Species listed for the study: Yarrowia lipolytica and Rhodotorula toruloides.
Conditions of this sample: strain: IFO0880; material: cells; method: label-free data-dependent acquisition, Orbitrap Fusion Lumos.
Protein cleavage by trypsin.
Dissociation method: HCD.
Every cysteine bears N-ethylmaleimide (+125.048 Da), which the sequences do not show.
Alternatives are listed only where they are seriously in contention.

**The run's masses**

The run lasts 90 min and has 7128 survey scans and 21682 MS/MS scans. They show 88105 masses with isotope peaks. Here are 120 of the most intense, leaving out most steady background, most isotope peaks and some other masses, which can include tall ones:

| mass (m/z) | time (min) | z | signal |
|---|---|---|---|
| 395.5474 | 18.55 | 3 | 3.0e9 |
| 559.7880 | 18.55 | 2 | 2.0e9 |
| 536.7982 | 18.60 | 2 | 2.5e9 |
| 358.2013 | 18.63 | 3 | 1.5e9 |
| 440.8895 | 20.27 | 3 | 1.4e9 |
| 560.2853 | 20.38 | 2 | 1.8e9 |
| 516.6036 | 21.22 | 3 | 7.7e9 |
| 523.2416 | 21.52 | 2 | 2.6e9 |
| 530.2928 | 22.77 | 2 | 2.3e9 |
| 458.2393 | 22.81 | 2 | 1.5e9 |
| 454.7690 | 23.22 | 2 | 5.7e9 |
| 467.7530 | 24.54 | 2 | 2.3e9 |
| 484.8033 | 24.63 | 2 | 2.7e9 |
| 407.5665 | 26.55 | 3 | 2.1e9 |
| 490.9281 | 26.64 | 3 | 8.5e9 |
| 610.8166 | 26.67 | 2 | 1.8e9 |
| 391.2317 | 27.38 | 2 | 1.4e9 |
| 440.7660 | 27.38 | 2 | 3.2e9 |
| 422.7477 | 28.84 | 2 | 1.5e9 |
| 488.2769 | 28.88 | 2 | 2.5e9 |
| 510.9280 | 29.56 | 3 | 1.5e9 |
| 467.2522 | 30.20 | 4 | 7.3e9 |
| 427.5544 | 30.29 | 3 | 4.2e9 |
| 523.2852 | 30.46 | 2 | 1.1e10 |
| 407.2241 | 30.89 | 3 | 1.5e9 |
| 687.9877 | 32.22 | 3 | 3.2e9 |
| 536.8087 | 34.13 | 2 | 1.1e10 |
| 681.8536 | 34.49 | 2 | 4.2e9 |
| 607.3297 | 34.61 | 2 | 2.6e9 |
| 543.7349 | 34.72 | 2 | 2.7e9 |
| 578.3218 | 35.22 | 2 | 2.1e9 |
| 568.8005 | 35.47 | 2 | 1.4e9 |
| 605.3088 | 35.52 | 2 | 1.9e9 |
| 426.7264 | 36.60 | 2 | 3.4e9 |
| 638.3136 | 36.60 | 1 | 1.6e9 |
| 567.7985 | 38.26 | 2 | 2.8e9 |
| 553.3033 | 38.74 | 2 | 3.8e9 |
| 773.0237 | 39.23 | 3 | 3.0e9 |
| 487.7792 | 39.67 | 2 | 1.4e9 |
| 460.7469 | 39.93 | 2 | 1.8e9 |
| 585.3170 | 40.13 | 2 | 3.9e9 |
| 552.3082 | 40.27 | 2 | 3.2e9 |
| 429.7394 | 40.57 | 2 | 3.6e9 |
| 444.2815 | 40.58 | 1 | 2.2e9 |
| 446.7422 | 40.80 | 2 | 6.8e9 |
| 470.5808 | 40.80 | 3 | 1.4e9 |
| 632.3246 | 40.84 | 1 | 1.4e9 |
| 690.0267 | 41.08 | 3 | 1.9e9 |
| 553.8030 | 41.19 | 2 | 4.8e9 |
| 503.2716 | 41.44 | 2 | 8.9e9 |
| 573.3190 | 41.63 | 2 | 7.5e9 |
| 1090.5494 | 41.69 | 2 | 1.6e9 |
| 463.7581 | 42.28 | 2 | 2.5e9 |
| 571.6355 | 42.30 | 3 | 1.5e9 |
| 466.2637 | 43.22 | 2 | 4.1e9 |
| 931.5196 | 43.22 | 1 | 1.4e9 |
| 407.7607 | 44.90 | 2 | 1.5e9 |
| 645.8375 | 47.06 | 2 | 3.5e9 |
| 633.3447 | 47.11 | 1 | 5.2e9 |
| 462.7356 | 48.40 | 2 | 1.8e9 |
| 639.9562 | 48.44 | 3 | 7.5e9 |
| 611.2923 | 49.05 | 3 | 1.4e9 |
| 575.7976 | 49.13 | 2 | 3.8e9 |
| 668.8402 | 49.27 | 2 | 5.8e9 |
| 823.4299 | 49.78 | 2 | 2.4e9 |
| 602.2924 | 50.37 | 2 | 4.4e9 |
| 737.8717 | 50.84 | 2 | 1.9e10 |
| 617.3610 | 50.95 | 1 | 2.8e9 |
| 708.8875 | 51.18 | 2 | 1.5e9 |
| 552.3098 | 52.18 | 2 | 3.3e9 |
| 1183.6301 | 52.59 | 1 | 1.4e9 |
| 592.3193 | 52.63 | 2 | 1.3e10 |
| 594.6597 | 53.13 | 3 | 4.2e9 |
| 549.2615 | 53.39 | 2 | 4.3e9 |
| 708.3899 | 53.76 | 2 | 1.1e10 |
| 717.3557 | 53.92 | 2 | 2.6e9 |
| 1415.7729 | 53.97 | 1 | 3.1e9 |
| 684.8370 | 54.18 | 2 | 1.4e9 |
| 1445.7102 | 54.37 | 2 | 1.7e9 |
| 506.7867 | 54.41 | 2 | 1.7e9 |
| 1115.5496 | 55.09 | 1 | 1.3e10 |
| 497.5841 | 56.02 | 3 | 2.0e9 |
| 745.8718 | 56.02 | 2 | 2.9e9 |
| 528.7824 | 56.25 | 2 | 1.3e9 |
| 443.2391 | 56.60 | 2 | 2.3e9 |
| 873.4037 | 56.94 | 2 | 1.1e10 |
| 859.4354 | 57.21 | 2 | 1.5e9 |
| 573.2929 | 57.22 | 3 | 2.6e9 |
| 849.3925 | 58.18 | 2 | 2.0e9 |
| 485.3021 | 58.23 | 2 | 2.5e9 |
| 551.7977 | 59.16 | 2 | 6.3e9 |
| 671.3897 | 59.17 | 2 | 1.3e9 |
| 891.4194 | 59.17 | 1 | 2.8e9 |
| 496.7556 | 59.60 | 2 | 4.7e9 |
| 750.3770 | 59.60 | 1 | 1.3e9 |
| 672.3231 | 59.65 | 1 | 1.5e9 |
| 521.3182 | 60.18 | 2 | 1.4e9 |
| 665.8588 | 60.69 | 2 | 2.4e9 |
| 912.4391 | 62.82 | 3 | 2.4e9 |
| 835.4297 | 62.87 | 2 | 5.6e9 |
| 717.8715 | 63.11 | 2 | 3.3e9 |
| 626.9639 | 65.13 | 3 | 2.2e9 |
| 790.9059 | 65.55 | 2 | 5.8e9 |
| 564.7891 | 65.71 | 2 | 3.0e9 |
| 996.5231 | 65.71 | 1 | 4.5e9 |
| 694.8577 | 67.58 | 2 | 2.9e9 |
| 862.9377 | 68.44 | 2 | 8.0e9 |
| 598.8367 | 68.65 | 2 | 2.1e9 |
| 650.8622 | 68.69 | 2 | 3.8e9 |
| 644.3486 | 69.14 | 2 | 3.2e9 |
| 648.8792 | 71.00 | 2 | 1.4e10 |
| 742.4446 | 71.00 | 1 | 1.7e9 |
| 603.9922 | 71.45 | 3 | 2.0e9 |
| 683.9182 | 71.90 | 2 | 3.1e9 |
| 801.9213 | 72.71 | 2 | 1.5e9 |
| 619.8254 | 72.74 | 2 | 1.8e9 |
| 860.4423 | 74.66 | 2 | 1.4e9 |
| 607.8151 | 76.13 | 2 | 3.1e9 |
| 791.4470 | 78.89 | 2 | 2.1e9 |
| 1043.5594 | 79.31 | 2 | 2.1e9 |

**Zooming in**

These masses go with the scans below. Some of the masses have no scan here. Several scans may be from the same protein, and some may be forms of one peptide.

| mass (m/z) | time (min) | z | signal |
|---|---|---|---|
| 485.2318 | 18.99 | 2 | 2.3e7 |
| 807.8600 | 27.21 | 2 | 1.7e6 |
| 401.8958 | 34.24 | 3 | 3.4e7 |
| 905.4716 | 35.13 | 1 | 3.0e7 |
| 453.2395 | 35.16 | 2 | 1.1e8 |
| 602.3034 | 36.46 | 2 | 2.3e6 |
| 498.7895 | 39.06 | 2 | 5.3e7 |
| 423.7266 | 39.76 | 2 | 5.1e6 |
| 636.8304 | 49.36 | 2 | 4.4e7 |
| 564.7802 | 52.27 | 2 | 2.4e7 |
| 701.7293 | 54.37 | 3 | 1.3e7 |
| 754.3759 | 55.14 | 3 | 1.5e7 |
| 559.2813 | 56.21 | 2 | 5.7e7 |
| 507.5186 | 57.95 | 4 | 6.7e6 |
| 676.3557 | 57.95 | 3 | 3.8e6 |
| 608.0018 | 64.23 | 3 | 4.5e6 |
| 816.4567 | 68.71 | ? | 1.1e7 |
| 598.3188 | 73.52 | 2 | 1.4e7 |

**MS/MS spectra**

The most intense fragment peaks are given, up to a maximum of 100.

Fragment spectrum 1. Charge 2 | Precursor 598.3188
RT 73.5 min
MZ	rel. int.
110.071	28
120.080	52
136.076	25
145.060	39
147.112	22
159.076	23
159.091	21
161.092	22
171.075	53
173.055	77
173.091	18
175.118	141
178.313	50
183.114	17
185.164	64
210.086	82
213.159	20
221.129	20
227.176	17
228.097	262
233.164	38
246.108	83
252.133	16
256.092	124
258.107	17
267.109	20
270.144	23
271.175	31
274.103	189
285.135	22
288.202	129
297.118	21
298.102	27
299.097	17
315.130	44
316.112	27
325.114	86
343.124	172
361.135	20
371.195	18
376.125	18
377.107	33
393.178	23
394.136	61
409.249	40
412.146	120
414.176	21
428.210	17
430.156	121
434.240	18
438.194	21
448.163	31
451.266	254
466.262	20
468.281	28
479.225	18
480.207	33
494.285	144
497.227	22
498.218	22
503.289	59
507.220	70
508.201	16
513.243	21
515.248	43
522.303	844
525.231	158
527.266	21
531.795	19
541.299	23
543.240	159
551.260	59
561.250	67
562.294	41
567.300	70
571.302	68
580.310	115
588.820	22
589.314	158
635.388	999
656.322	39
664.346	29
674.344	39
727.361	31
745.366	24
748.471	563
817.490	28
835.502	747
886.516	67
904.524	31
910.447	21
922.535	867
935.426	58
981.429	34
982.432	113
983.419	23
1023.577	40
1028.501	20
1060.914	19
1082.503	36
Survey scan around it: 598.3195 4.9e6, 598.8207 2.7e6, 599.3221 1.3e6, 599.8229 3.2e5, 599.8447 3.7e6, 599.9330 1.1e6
Fragment ions:
136.08,imm(Y)
145.06,a2
159.08,internal-GT
173.06,b2
175.12,y1
227.18,internal-LI
246.11,a3
256.09,b3-H2O
271.18,y2-NH3
274.10,b3
288.20,y2
343.12,b4-H2O
361.14,b4
409.25,y7-H2O++
430.16,b5-H2O
434.24,y3-NH3
448.16,b5
451.27,y3
503.29,y9-H2O++
522.30,y4
531.80,y10-H2O++
543.24,b6-H2O
561.25,b6
589.31,parent-H2O++
635.39,y5
656.32,b7-H2O
727.36,b8-H2O
745.37,b8
748.47,y6
817.49,y7-H2O
835.50,y7
904.52,y8-H2O
922.54,y8
1023.58,y9
Assignment: DGTSSLIAYLR
P(correct): 99%
Protein: CCR4-Not complex 3'-5'-exoribonuclease subunit Ccr4 (Rt10032_c03g1422, A0A511KBR4)

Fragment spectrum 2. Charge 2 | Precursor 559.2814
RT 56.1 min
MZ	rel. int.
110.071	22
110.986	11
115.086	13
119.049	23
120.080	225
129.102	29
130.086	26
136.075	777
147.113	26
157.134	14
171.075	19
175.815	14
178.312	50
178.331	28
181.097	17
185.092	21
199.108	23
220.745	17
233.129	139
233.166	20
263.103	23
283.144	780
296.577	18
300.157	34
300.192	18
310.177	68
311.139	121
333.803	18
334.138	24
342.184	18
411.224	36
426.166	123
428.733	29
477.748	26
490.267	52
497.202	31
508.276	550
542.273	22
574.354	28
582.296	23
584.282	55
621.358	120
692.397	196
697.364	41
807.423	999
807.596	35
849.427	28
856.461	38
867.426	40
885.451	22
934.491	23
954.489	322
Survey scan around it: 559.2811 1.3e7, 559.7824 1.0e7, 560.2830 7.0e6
Fragment ions:
120.08,imm(F)
129.10,y1-H2O
130.09,y1-NH3
136.08,imm(Y)
147.11,y1
181.10,internal-PT-H2O
199.11,internal-PT
263.10,internal-FD
283.14,a2
300.16,internal-DAL
310.18,y2
311.14,b2
334.14,internal-FDA
411.22,y3
426.17,b3
477.75,y8++
490.27,y4-H2O
497.20,b4
508.28,y4
621.36,y5
692.40,y6
807.42,y7
954.49,y8
Assignment: YFDALPTYK
P(correct): 99%
Protein: Proteophosphoglycan ppg4 (FGENESH: predicted gene_2.182, A0A0K3C925)

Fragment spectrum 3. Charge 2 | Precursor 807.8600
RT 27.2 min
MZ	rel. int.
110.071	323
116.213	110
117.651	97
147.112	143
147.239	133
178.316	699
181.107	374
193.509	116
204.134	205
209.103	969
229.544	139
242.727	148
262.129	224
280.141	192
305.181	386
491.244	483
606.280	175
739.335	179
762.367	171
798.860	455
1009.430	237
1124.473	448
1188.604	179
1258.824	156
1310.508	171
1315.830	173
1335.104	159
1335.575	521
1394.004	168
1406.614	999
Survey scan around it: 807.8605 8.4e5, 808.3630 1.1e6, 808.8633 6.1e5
Fragment ions:
110.07,imm(H)
147.11,y1
181.11,a2
204.13,y2
209.10,b2
262.13,b3-H2O
280.14,b3
305.18,y3
491.24,y5
739.34,y15++
762.37,y8
798.86,parent-H2O++
1124.47,b11
1335.58,y13
1406.61,y14
Assignment: HAAGEH[Oxidation]SFGVDGETGK
P(correct): 70%
Protein: T-complex protein 1 subunit gamma (AAT19DRAFT_15715, A0A2T0A4M0), if the peptide is right

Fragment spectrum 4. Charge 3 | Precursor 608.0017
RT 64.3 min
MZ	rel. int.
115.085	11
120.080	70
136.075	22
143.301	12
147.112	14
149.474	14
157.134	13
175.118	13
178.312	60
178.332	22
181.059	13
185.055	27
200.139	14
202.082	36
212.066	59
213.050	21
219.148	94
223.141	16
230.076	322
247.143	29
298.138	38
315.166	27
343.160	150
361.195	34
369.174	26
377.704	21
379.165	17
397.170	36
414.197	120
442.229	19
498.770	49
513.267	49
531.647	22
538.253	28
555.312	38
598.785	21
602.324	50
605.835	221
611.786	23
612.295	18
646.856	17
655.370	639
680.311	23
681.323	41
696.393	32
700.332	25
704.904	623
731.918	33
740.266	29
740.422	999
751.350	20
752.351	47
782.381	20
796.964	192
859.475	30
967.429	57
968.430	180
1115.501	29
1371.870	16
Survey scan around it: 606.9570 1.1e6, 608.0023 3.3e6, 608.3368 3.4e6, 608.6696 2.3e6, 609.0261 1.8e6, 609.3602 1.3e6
Fragment ions:
175.12,y1
202.08,a2
212.07,b2-H2O
213.05,b2-NH3
230.08,b2
315.17,a3
343.16,b3
377.70,y7++
397.17,b4-NH3
414.20,b4
442.23,y8++
498.77,y9++
513.27,b5
531.65,y15+++
555.31,y10++
602.32,parent-NH3+++
605.84,y11++
646.86,y12-NH3++
655.37,y12++
696.39,y13-NH3++
704.90,y13++
740.42,y14++
796.96,y15++
Assignment: DNIAVVTLLEHRASGAR
P(correct): 99%
Protein: a variant or close relative of CCR4-Not complex 3'-5'-exoribonuclease subunit Ccr4 (Rt10032_c03g1422, A0A511KBR4)

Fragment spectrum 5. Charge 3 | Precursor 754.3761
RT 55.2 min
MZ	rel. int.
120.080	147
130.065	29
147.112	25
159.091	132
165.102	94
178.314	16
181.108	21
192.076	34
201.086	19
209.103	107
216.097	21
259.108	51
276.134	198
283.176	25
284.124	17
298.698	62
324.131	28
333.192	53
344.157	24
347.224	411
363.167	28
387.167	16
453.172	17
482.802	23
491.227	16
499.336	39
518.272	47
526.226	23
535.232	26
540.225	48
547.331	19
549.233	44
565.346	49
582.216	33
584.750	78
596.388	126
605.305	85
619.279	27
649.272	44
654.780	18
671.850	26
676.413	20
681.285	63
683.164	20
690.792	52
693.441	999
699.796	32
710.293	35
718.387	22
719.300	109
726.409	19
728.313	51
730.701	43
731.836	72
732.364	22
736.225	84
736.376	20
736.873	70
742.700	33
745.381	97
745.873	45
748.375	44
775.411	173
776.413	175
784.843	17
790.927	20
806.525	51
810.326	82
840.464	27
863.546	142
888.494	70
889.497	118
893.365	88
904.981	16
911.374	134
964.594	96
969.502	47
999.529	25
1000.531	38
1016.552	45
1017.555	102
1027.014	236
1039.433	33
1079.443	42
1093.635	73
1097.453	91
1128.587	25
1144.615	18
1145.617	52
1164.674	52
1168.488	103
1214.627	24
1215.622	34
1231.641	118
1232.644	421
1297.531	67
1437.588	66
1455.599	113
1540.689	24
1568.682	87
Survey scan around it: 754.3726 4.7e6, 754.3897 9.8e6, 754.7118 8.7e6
Fragment ions:
147.11,y1
159.09,imm(W)
181.11,a2
201.09,internal-AE
209.10,b2
298.70,y5++
324.13,b3
347.22,y6++
387.17,internal-WAE
453.17,b4
482.80,y9++
499.34,y4
540.23,b9-H2O++
547.33,internal-PPPVR
549.23,b9++
582.22,b5
584.75,b10++
596.39,y5
649.27,b11++
676.41,y6-NH3
681.29,b6
690.79,b12-H2O++
693.44,y6
699.80,b12++
719.30,b13-H2O++
726.41,y13++
728.31,b13++
730.70,y19+++
748.38,parent-H2O+++
784.84,b14++
790.93,y14++
806.53,y7
810.33,b7
840.46,y15++
863.55,y8
893.37,b8-H2O
904.98,y16++
911.37,b8
964.59,y9
969.50,y17++
1027.01,y18++
1079.44,b9-H2O
1093.64,y10
1097.45,b9
1164.67,y11
1168.49,b10
1297.53,b11
1437.59,b13-H2O
1455.60,b13
1540.69,a14
1568.68,b14
Assignment: AHDEEVETWAETGLPPPVRK
P(correct): 99%
Protein: Proteophosphoglycan ppg4 (FGENESH: predicted gene_2.182, A0A0K3C925)

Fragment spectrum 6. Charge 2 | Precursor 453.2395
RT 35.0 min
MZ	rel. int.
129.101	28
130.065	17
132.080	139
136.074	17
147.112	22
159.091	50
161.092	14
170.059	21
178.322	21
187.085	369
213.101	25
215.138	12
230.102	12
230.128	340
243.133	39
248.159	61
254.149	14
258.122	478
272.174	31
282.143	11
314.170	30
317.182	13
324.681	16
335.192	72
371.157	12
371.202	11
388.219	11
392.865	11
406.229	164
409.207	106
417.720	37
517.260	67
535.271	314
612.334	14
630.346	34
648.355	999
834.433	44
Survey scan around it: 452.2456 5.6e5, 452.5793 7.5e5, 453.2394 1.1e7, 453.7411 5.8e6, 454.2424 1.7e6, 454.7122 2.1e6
Fragment ions:
129.10,y1-H2O
147.11,y1
159.09,imm(W)
215.14,internal-IE-CO
230.13,a2
243.13,internal-IE
248.16,y2
258.12,b2
314.17,internal-IEA
317.18,y3-H2O
324.68,y6++
335.19,y3
388.22,y4-H2O
406.23,y4
409.21,y7-NH3++
417.72,y7++
517.26,y5-H2O
535.27,y5
630.35,y6-H2O
648.36,y6
834.43,y7
Assignment: AWIEASTK
P(correct): 99%
Protein: Mitochondrial carrier protein, tricarboxylate carrier (Rt10032_c01g0519, A0A511K838)

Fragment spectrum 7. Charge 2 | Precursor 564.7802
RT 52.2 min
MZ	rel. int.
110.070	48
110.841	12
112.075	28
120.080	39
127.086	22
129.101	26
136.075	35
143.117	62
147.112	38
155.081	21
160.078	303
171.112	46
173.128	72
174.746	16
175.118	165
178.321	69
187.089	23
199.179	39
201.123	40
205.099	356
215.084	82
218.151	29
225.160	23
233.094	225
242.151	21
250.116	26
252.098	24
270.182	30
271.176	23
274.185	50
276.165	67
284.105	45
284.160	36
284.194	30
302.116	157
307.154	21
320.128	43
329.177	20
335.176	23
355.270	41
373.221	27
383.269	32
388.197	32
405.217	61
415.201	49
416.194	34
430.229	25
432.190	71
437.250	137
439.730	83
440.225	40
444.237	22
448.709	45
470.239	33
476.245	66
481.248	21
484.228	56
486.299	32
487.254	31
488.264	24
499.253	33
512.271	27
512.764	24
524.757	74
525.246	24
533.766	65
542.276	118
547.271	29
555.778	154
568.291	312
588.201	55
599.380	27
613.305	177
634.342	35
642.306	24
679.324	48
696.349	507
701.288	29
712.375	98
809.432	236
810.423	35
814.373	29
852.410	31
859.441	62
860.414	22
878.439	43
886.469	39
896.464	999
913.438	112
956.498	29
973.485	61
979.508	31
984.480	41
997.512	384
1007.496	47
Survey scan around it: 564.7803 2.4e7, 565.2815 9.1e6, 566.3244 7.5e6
Fragment ions:
136.08,imm(Y)
173.13,internal-SL-CO
175.12,y1
201.12,internal-SL
205.10,a2
215.08,b2-H2O
233.09,b2
242.15,internal-LQ
274.19,y2
302.12,b3-H2O
320.13,b3
405.22,y6++
415.20,b4-H2O
430.23,internal-TSLQ
437.25,y3
439.73,y7-H2O++
440.23,y7-NH3++
499.25,y8++
555.78,parent-H2O++
568.29,y4
679.32,y5-NH3
696.35,y5
809.43,y6
896.46,y7
979.51,y8-H2O
997.51,y8
Assignment: MTSLQMYVR
P(correct): 99%
Protein: Proteophosphoglycan ppg4 (FGENESH: predicted gene_2.182, A0A0K3C925)

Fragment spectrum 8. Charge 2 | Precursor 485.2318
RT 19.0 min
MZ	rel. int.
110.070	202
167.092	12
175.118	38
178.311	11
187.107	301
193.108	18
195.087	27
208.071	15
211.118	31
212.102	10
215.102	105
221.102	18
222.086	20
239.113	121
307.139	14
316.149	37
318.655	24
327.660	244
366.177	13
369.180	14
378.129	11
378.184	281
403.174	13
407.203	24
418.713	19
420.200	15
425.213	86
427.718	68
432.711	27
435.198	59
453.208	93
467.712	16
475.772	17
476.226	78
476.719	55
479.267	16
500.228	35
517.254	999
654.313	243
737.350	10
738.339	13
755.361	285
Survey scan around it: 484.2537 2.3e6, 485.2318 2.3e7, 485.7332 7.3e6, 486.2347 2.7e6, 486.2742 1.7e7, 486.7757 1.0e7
Fragment ions:
110.07,imm(H)
175.12,y1
187.11,a2
211.12,internal-TH-CO
212.10,internal-PN
215.10,b2
221.10,internal-TH-H2O
239.11,internal-TH
316.15,b3
327.66,y5++
369.18,y6-H2O++
378.18,y6++
403.17,y3-NH3
418.71,y7-H2O++
420.20,y3
425.21,a4
427.72,y7++
435.20,b4-H2O
453.21,b4
476.23,parent-H2O++
476.72,parent-NH3++
500.23,y4-NH3
517.25,y4
654.31,y5
737.35,y6-H2O
738.34,y6-NH3
755.36,y6
Assignment: DVTHPNMR
P(correct): 99%
Protein: T-complex protein 1 subunit gamma (AAT19DRAFT_15715, A0A2T0A4M0)

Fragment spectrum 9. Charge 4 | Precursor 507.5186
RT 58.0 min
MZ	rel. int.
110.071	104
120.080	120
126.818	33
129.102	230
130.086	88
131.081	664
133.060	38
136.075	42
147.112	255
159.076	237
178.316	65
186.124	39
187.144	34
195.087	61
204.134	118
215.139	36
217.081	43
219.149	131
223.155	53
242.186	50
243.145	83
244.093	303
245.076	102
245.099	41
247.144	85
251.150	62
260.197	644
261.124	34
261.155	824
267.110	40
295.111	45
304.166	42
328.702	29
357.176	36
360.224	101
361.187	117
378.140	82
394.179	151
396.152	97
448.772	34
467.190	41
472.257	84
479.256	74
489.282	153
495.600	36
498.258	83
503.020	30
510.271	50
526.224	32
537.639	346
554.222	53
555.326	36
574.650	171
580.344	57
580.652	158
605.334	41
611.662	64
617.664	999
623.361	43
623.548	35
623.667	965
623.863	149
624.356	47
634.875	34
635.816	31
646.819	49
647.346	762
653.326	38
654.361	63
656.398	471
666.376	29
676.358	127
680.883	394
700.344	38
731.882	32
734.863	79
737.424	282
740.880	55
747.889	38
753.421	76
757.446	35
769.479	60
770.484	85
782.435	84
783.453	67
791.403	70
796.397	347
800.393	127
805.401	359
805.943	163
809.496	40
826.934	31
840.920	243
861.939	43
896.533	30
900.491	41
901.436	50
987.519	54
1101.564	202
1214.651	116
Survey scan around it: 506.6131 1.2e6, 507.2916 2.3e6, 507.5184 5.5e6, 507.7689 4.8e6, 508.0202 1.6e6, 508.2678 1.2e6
Fragment ions:
110.07,imm(H)
120.08,imm(F)
129.10,y1-H2O
130.09,y1-NH3
131.08,a2
147.11,y1
159.08,b2
187.14,internal-TL-CO
215.14,internal-TL
219.15,internal-FV-CO
223.16,internal-HI-CO
242.19,y2-H2O
247.14,internal-FV
251.15,internal-HI
260.20,y2
267.11,internal-EH
378.14,internal-EEH-H2O
396.15,internal-EEH
467.19,internal-AEEH
498.26,internal-PTLAD
503.02,parent-H2O++++
526.22,a5
537.64,y14+++
554.22,b5
580.34,y10++
580.65,y15+++
623.67,y16+++
623.86,y11++
635.82,b11++
647.35,y17+++
676.36,parent+++
680.88,y12++
734.86,b13++
737.42,y13++
757.45,y7
791.40,b14++
Assignment: SAEEHINSFVRPTLADLK
P(correct): 95%
Protein: a variant or close relative of CCR4-Not complex 3'-5'-exoribonuclease subunit Ccr4 (Rt10032_c03g1422, A0A511KBR4)

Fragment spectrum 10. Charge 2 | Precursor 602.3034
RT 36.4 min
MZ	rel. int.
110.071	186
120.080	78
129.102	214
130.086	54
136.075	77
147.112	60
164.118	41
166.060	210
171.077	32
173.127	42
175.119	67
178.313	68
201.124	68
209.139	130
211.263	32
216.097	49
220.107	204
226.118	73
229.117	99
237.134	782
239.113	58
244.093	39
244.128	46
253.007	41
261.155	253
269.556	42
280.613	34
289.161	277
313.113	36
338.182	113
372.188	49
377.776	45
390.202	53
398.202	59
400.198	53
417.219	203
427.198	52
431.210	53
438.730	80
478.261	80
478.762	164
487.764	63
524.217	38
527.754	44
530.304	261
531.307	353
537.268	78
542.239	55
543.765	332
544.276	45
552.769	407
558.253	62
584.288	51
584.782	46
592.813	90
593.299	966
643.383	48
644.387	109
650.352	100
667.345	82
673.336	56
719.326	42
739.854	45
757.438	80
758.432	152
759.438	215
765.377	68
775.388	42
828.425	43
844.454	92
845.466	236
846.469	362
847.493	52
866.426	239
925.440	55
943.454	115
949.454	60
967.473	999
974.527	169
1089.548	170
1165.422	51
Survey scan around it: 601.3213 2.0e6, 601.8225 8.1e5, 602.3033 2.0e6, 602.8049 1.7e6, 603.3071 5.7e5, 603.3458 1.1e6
Fragment ions:
110.07,imm(H)
120.08,imm(F)
129.10,y1-H2O
130.09,y1-NH3
147.11,y1
201.12,internal-DL-CO
209.14,a2
216.10,internal-EN-CO
229.12,internal-DL
237.13,b2
239.11,internal-HT
244.09,internal-EN
244.13,y2-NH3
261.16,y2
338.18,b3
372.19,y3-H2O
390.20,y3
537.27,y4
543.77,y9-H2O++
552.77,y9++
593.30,parent-H2O++
650.35,y5
667.35,b6
765.38,y6
866.43,y7
925.44,b8-H2O
943.45,b8
949.45,y8-H2O
967.47,y8
Assignment: VHTTDLFENK
P(correct): 99%
Protein: CCR4-Not complex 3'-5'-exoribonuclease subunit Ccr4 (Rt10032_c03g1422, A0A511KBR4)

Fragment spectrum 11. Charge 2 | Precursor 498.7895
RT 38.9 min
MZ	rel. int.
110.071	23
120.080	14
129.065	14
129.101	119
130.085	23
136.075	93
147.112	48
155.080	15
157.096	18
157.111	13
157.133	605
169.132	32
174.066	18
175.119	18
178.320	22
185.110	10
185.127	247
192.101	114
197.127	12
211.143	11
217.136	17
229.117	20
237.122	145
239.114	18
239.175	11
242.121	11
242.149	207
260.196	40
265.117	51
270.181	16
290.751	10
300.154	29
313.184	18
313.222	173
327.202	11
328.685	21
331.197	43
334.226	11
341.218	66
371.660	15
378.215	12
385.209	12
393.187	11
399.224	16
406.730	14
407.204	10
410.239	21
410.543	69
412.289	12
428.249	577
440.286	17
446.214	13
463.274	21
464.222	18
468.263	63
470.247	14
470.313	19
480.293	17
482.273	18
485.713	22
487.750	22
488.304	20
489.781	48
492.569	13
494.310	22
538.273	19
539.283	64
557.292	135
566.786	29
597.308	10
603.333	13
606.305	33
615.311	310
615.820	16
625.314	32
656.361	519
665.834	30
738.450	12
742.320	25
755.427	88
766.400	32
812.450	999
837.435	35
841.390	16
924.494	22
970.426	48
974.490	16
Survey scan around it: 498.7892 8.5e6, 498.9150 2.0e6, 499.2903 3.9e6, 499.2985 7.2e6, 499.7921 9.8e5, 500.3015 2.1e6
Fragment ions:
129.10,y1-H2O
130.09,y1-NH3
147.11,y1
157.10,internal-GV
157.13,a2
185.13,b2
229.12,internal-VE
242.15,b3
270.18,internal-LGV
313.18,y3-H2O
313.22,a4
328.69,y6++
331.20,y3
341.22,b4
378.22,y7++
385.21,internal-GVVE
406.73,y8++
410.24,y4-H2O
412.29,a5
428.25,y4
440.29,b5
463.27,y9++
489.78,parent-H2O++
539.28,y5-H2O
557.29,y5
656.36,y6
755.43,y7
812.45,y8
Assignment: ALGVVEPPSK
P(correct): 99%
Protein: CCR4-Not complex 3'-5'-exoribonuclease subunit Ccr4 (Rt10032_c03g1422, A0A511KBR4)

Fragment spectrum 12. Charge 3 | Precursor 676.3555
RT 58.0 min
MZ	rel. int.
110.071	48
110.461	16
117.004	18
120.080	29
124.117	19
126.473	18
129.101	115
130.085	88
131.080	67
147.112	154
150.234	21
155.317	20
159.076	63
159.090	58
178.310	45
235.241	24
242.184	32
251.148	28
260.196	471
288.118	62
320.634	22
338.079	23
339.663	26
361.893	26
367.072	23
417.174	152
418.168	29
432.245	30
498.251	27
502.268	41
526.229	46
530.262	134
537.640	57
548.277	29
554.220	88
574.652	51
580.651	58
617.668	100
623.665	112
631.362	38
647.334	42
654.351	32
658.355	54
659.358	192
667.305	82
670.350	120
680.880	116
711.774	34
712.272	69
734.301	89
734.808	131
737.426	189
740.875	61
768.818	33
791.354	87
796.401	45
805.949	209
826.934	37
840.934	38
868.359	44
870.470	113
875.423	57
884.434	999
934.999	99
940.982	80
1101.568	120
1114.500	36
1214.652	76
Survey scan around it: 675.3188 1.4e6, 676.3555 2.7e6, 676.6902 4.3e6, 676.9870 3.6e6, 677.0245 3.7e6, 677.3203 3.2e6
The same neutral mass as scan 9, at another charge and at about the same time. The peaks in common include that scan's b2, b5, y1, y2, y12++, y13++, y15+++ and y16+++.
Fragment ions:
110.07,imm(H)
120.08,imm(F)
129.10,y1-H2O
130.09,y1-NH3
131.08,a2
147.11,y1
159.08,b2
242.18,y2-H2O
251.15,internal-HI
260.20,y2
288.12,b3
498.25,internal-PTLAD
554.22,b5
580.65,y15+++
623.67,y16+++
667.31,b6
670.35,parent-H2O+++
680.88,y12++
737.43,y13++
805.95,y14++
826.93,b15++
870.47,y15++
875.42,b16-H2O++
884.43,b16++
935.00,y16++
940.98,b17++
1114.50,b10
Assignment: SAEEHINSFVRPTLADLK
P(correct): 99%
Protein: a variant or close relative of CCR4-Not complex 3'-5'-exoribonuclease subunit Ccr4 (Rt10032_c03g1422, A0A511KBR4)

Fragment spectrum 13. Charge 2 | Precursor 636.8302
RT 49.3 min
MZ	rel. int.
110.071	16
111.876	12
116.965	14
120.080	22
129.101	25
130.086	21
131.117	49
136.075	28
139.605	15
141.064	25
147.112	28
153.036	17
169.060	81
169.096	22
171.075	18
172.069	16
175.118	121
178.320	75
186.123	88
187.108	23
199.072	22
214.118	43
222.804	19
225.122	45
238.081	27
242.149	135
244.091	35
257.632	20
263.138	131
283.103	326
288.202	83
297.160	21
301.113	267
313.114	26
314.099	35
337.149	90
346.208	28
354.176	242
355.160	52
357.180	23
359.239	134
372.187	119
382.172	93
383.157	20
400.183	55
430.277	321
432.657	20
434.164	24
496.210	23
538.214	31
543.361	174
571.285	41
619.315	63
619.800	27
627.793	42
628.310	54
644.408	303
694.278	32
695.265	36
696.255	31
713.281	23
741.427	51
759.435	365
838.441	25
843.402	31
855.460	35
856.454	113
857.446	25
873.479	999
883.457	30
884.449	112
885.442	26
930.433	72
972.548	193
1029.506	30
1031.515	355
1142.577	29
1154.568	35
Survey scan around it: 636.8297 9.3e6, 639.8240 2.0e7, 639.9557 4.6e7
Fragment ions:
169.06,b2-H2O
175.12,y1
186.12,internal-NV-CO
214.12,internal-NV
283.10,b3-H2O
288.20,y2
301.11,b3
359.24,y3
372.19,a4
382.17,b4-H2O
383.16,b4-NH3
400.18,b4
430.28,y4
496.21,b5-H2O
543.36,y5
628.31,parent-NH3++
644.41,y6
741.43,y7-H2O
759.44,y7
855.46,y8-H2O
856.45,y8-NH3
873.48,y8
972.55,y9
Assignment: EGNVNDTIAALR
P(correct): 99%
Protein: Proteophosphoglycan ppg4 (FGENESH: predicted gene_2.182, A0A0K3C925)

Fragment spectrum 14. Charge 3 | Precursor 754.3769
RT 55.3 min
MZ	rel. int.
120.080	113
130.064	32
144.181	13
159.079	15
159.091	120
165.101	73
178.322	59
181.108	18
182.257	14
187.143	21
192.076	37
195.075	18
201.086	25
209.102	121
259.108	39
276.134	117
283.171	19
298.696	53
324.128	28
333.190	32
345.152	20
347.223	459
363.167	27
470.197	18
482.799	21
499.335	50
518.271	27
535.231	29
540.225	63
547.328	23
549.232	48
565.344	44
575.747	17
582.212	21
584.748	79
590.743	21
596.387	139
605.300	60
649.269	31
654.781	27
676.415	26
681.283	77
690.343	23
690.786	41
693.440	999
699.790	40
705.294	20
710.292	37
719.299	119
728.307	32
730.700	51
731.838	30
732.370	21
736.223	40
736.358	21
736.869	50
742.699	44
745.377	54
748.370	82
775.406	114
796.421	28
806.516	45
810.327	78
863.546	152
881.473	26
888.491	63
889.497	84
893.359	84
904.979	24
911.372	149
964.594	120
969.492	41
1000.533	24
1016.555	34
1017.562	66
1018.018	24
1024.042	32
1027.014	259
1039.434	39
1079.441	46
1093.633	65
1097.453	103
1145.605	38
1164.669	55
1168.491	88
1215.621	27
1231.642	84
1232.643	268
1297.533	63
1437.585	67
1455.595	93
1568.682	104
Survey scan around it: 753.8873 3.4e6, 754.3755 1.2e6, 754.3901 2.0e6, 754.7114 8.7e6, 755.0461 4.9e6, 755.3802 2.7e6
The same precursor as scan 5 and at about the same time. Shared peaks include scan 5's y9, y9++, y10, y11, y16++, y17++, y18++ and y19+++.
Fragment ions:
159.09,imm(W)
181.11,a2
201.09,internal-AE
209.10,b2
298.70,y5++
324.13,b3
347.22,y6++
482.80,y9++
499.34,y4
540.23,b9-H2O++
547.33,y10++
549.23,b9++
575.75,b10-H2O++
582.21,b5
584.75,b10++
596.39,y5
649.27,b11++
676.42,y6-NH3
681.28,b6
690.79,b12-H2O++
693.44,y6
699.79,b12++
719.30,b13-H2O++
728.31,b13++
730.70,y19+++
748.37,parent-H2O+++
806.52,y7
810.33,b7
863.55,y8
893.36,b8-H2O
904.98,y16++
911.37,b8
964.59,y9
969.49,y17++
1018.02,y18-H2O++
1027.01,y18++
1079.44,b9-H2O
1093.63,y10
1097.45,b9
1164.67,y11
1168.49,b10
1297.53,b11
1437.59,b13-H2O
1455.60,b13
1568.68,b14
Assignment: AHDEEVETWAETGLPPPVRK
P(correct): 99%
Protein: Proteophosphoglycan ppg4 (FGENESH: predicted gene_2.182, A0A0K3C925)

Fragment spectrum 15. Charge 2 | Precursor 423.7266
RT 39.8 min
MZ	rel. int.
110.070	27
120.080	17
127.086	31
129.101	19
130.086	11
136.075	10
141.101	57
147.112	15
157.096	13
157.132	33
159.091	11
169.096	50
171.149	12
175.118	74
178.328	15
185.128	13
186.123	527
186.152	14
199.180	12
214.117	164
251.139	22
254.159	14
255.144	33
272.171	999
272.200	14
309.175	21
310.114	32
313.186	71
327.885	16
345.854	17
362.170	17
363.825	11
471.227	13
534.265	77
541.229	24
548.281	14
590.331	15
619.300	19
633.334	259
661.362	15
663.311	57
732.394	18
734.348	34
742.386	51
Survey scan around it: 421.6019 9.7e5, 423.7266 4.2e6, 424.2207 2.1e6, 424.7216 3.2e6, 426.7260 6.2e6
Fragment ions:
120.08,imm(F)
175.12,y1
186.12,a2
214.12,b2
254.16,y2-H2O
255.14,y2-NH3
272.17,y2
313.19,b3
362.17,internal-VFD
534.27,y4
633.33,y5
732.39,y6
Assignment: NVVFDPR
P(correct): 98%
Protein: T-complex protein 1 subunit gamma (AAT19DRAFT_15715, A0A2T0A4M0)

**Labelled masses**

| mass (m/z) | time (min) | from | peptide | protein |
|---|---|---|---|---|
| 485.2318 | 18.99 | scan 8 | DVTHPNMR | T-complex protein 1 subunit gamma (A0A2T0A4M0) |
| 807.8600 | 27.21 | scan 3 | HAAGEH[Oxidation]SFGVDGETGK (uncertain) | T-complex protein 1 subunit gamma (A0A2T0A4M0), if the peptide is right |
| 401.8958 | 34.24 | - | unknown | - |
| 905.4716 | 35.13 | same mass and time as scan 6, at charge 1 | AWIEASTK | Mitochondrial carrier protein, tricarboxylate carrier (A0A511K838) |
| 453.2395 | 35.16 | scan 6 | AWIEASTK | Mitochondrial carrier protein, tricarboxylate carrier (A0A511K838) |
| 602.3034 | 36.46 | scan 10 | VHTTDLFENK | CCR4-Not complex 3'-5'-exoribonuclease subunit Ccr4 (A0A511KBR4) |
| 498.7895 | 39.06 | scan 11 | ALGVVEPPSK | CCR4-Not complex 3'-5'-exoribonuclease subunit Ccr4 (A0A511KBR4) |
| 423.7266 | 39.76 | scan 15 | NVVFDPR | T-complex protein 1 subunit gamma (A0A2T0A4M0) |
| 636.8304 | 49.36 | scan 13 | EGNVNDTIAALR | Proteophosphoglycan ppg4 (A0A0K3C925) |
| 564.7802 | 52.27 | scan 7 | MTSLQMYVR | Proteophosphoglycan ppg4 (A0A0K3C925) |
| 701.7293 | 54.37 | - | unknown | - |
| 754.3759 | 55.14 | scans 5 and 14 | AHDEEVETWAETGLPPPVRK | Proteophosphoglycan ppg4 (A0A0K3C925) |
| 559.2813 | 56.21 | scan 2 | YFDALPTYK | Proteophosphoglycan ppg4 (A0A0K3C925) |
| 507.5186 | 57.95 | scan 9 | SAEEHINSFVRPTLADLK | a variant or close relative of CCR4-Not complex 3'-5'-exoribonuclease subunit Ccr4 (A0A511KBR4) |
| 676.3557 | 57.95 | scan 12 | SAEEHINSFVRPTLADLK | a variant or close relative of CCR4-Not complex 3'-5'-exoribonuclease subunit Ccr4 (A0A511KBR4) |
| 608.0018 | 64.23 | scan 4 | DNIAVVTLLEHRASGAR | a variant or close relative of CCR4-Not complex 3'-5'-exoribonuclease subunit Ccr4 (A0A511KBR4) |
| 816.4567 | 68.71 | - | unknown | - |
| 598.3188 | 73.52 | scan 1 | DGTSSLIAYLR | CCR4-Not complex 3'-5'-exoribonuclease subunit Ccr4 (A0A511KBR4) |

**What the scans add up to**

- Scans 1, 4, 9, 10, 11 and 12: 5 peptides of CCR4-Not complex 3'-5'-exoribonuclease subunit Ccr4 (Rt10032_c03g1422, A0A511KBR4) or of its close relatives.
- Scans 2, 5, 7, 13 and 14: 4 peptides of Proteophosphoglycan ppg4 (FGENESH: predicted gene_2.182, A0A0K3C925). These scans cover residues 154-162, 247-266, 456-467 and 911-919 of its 1787 residues.
- Scans 8 and 15: 2 peptides of T-complex protein 1 subunit gamma (AAT19DRAFT_15715, A0A2T0A4M0). These scans cover residues 221-228 and 398-404 of its 542 residues. Scan 3 may belong here too.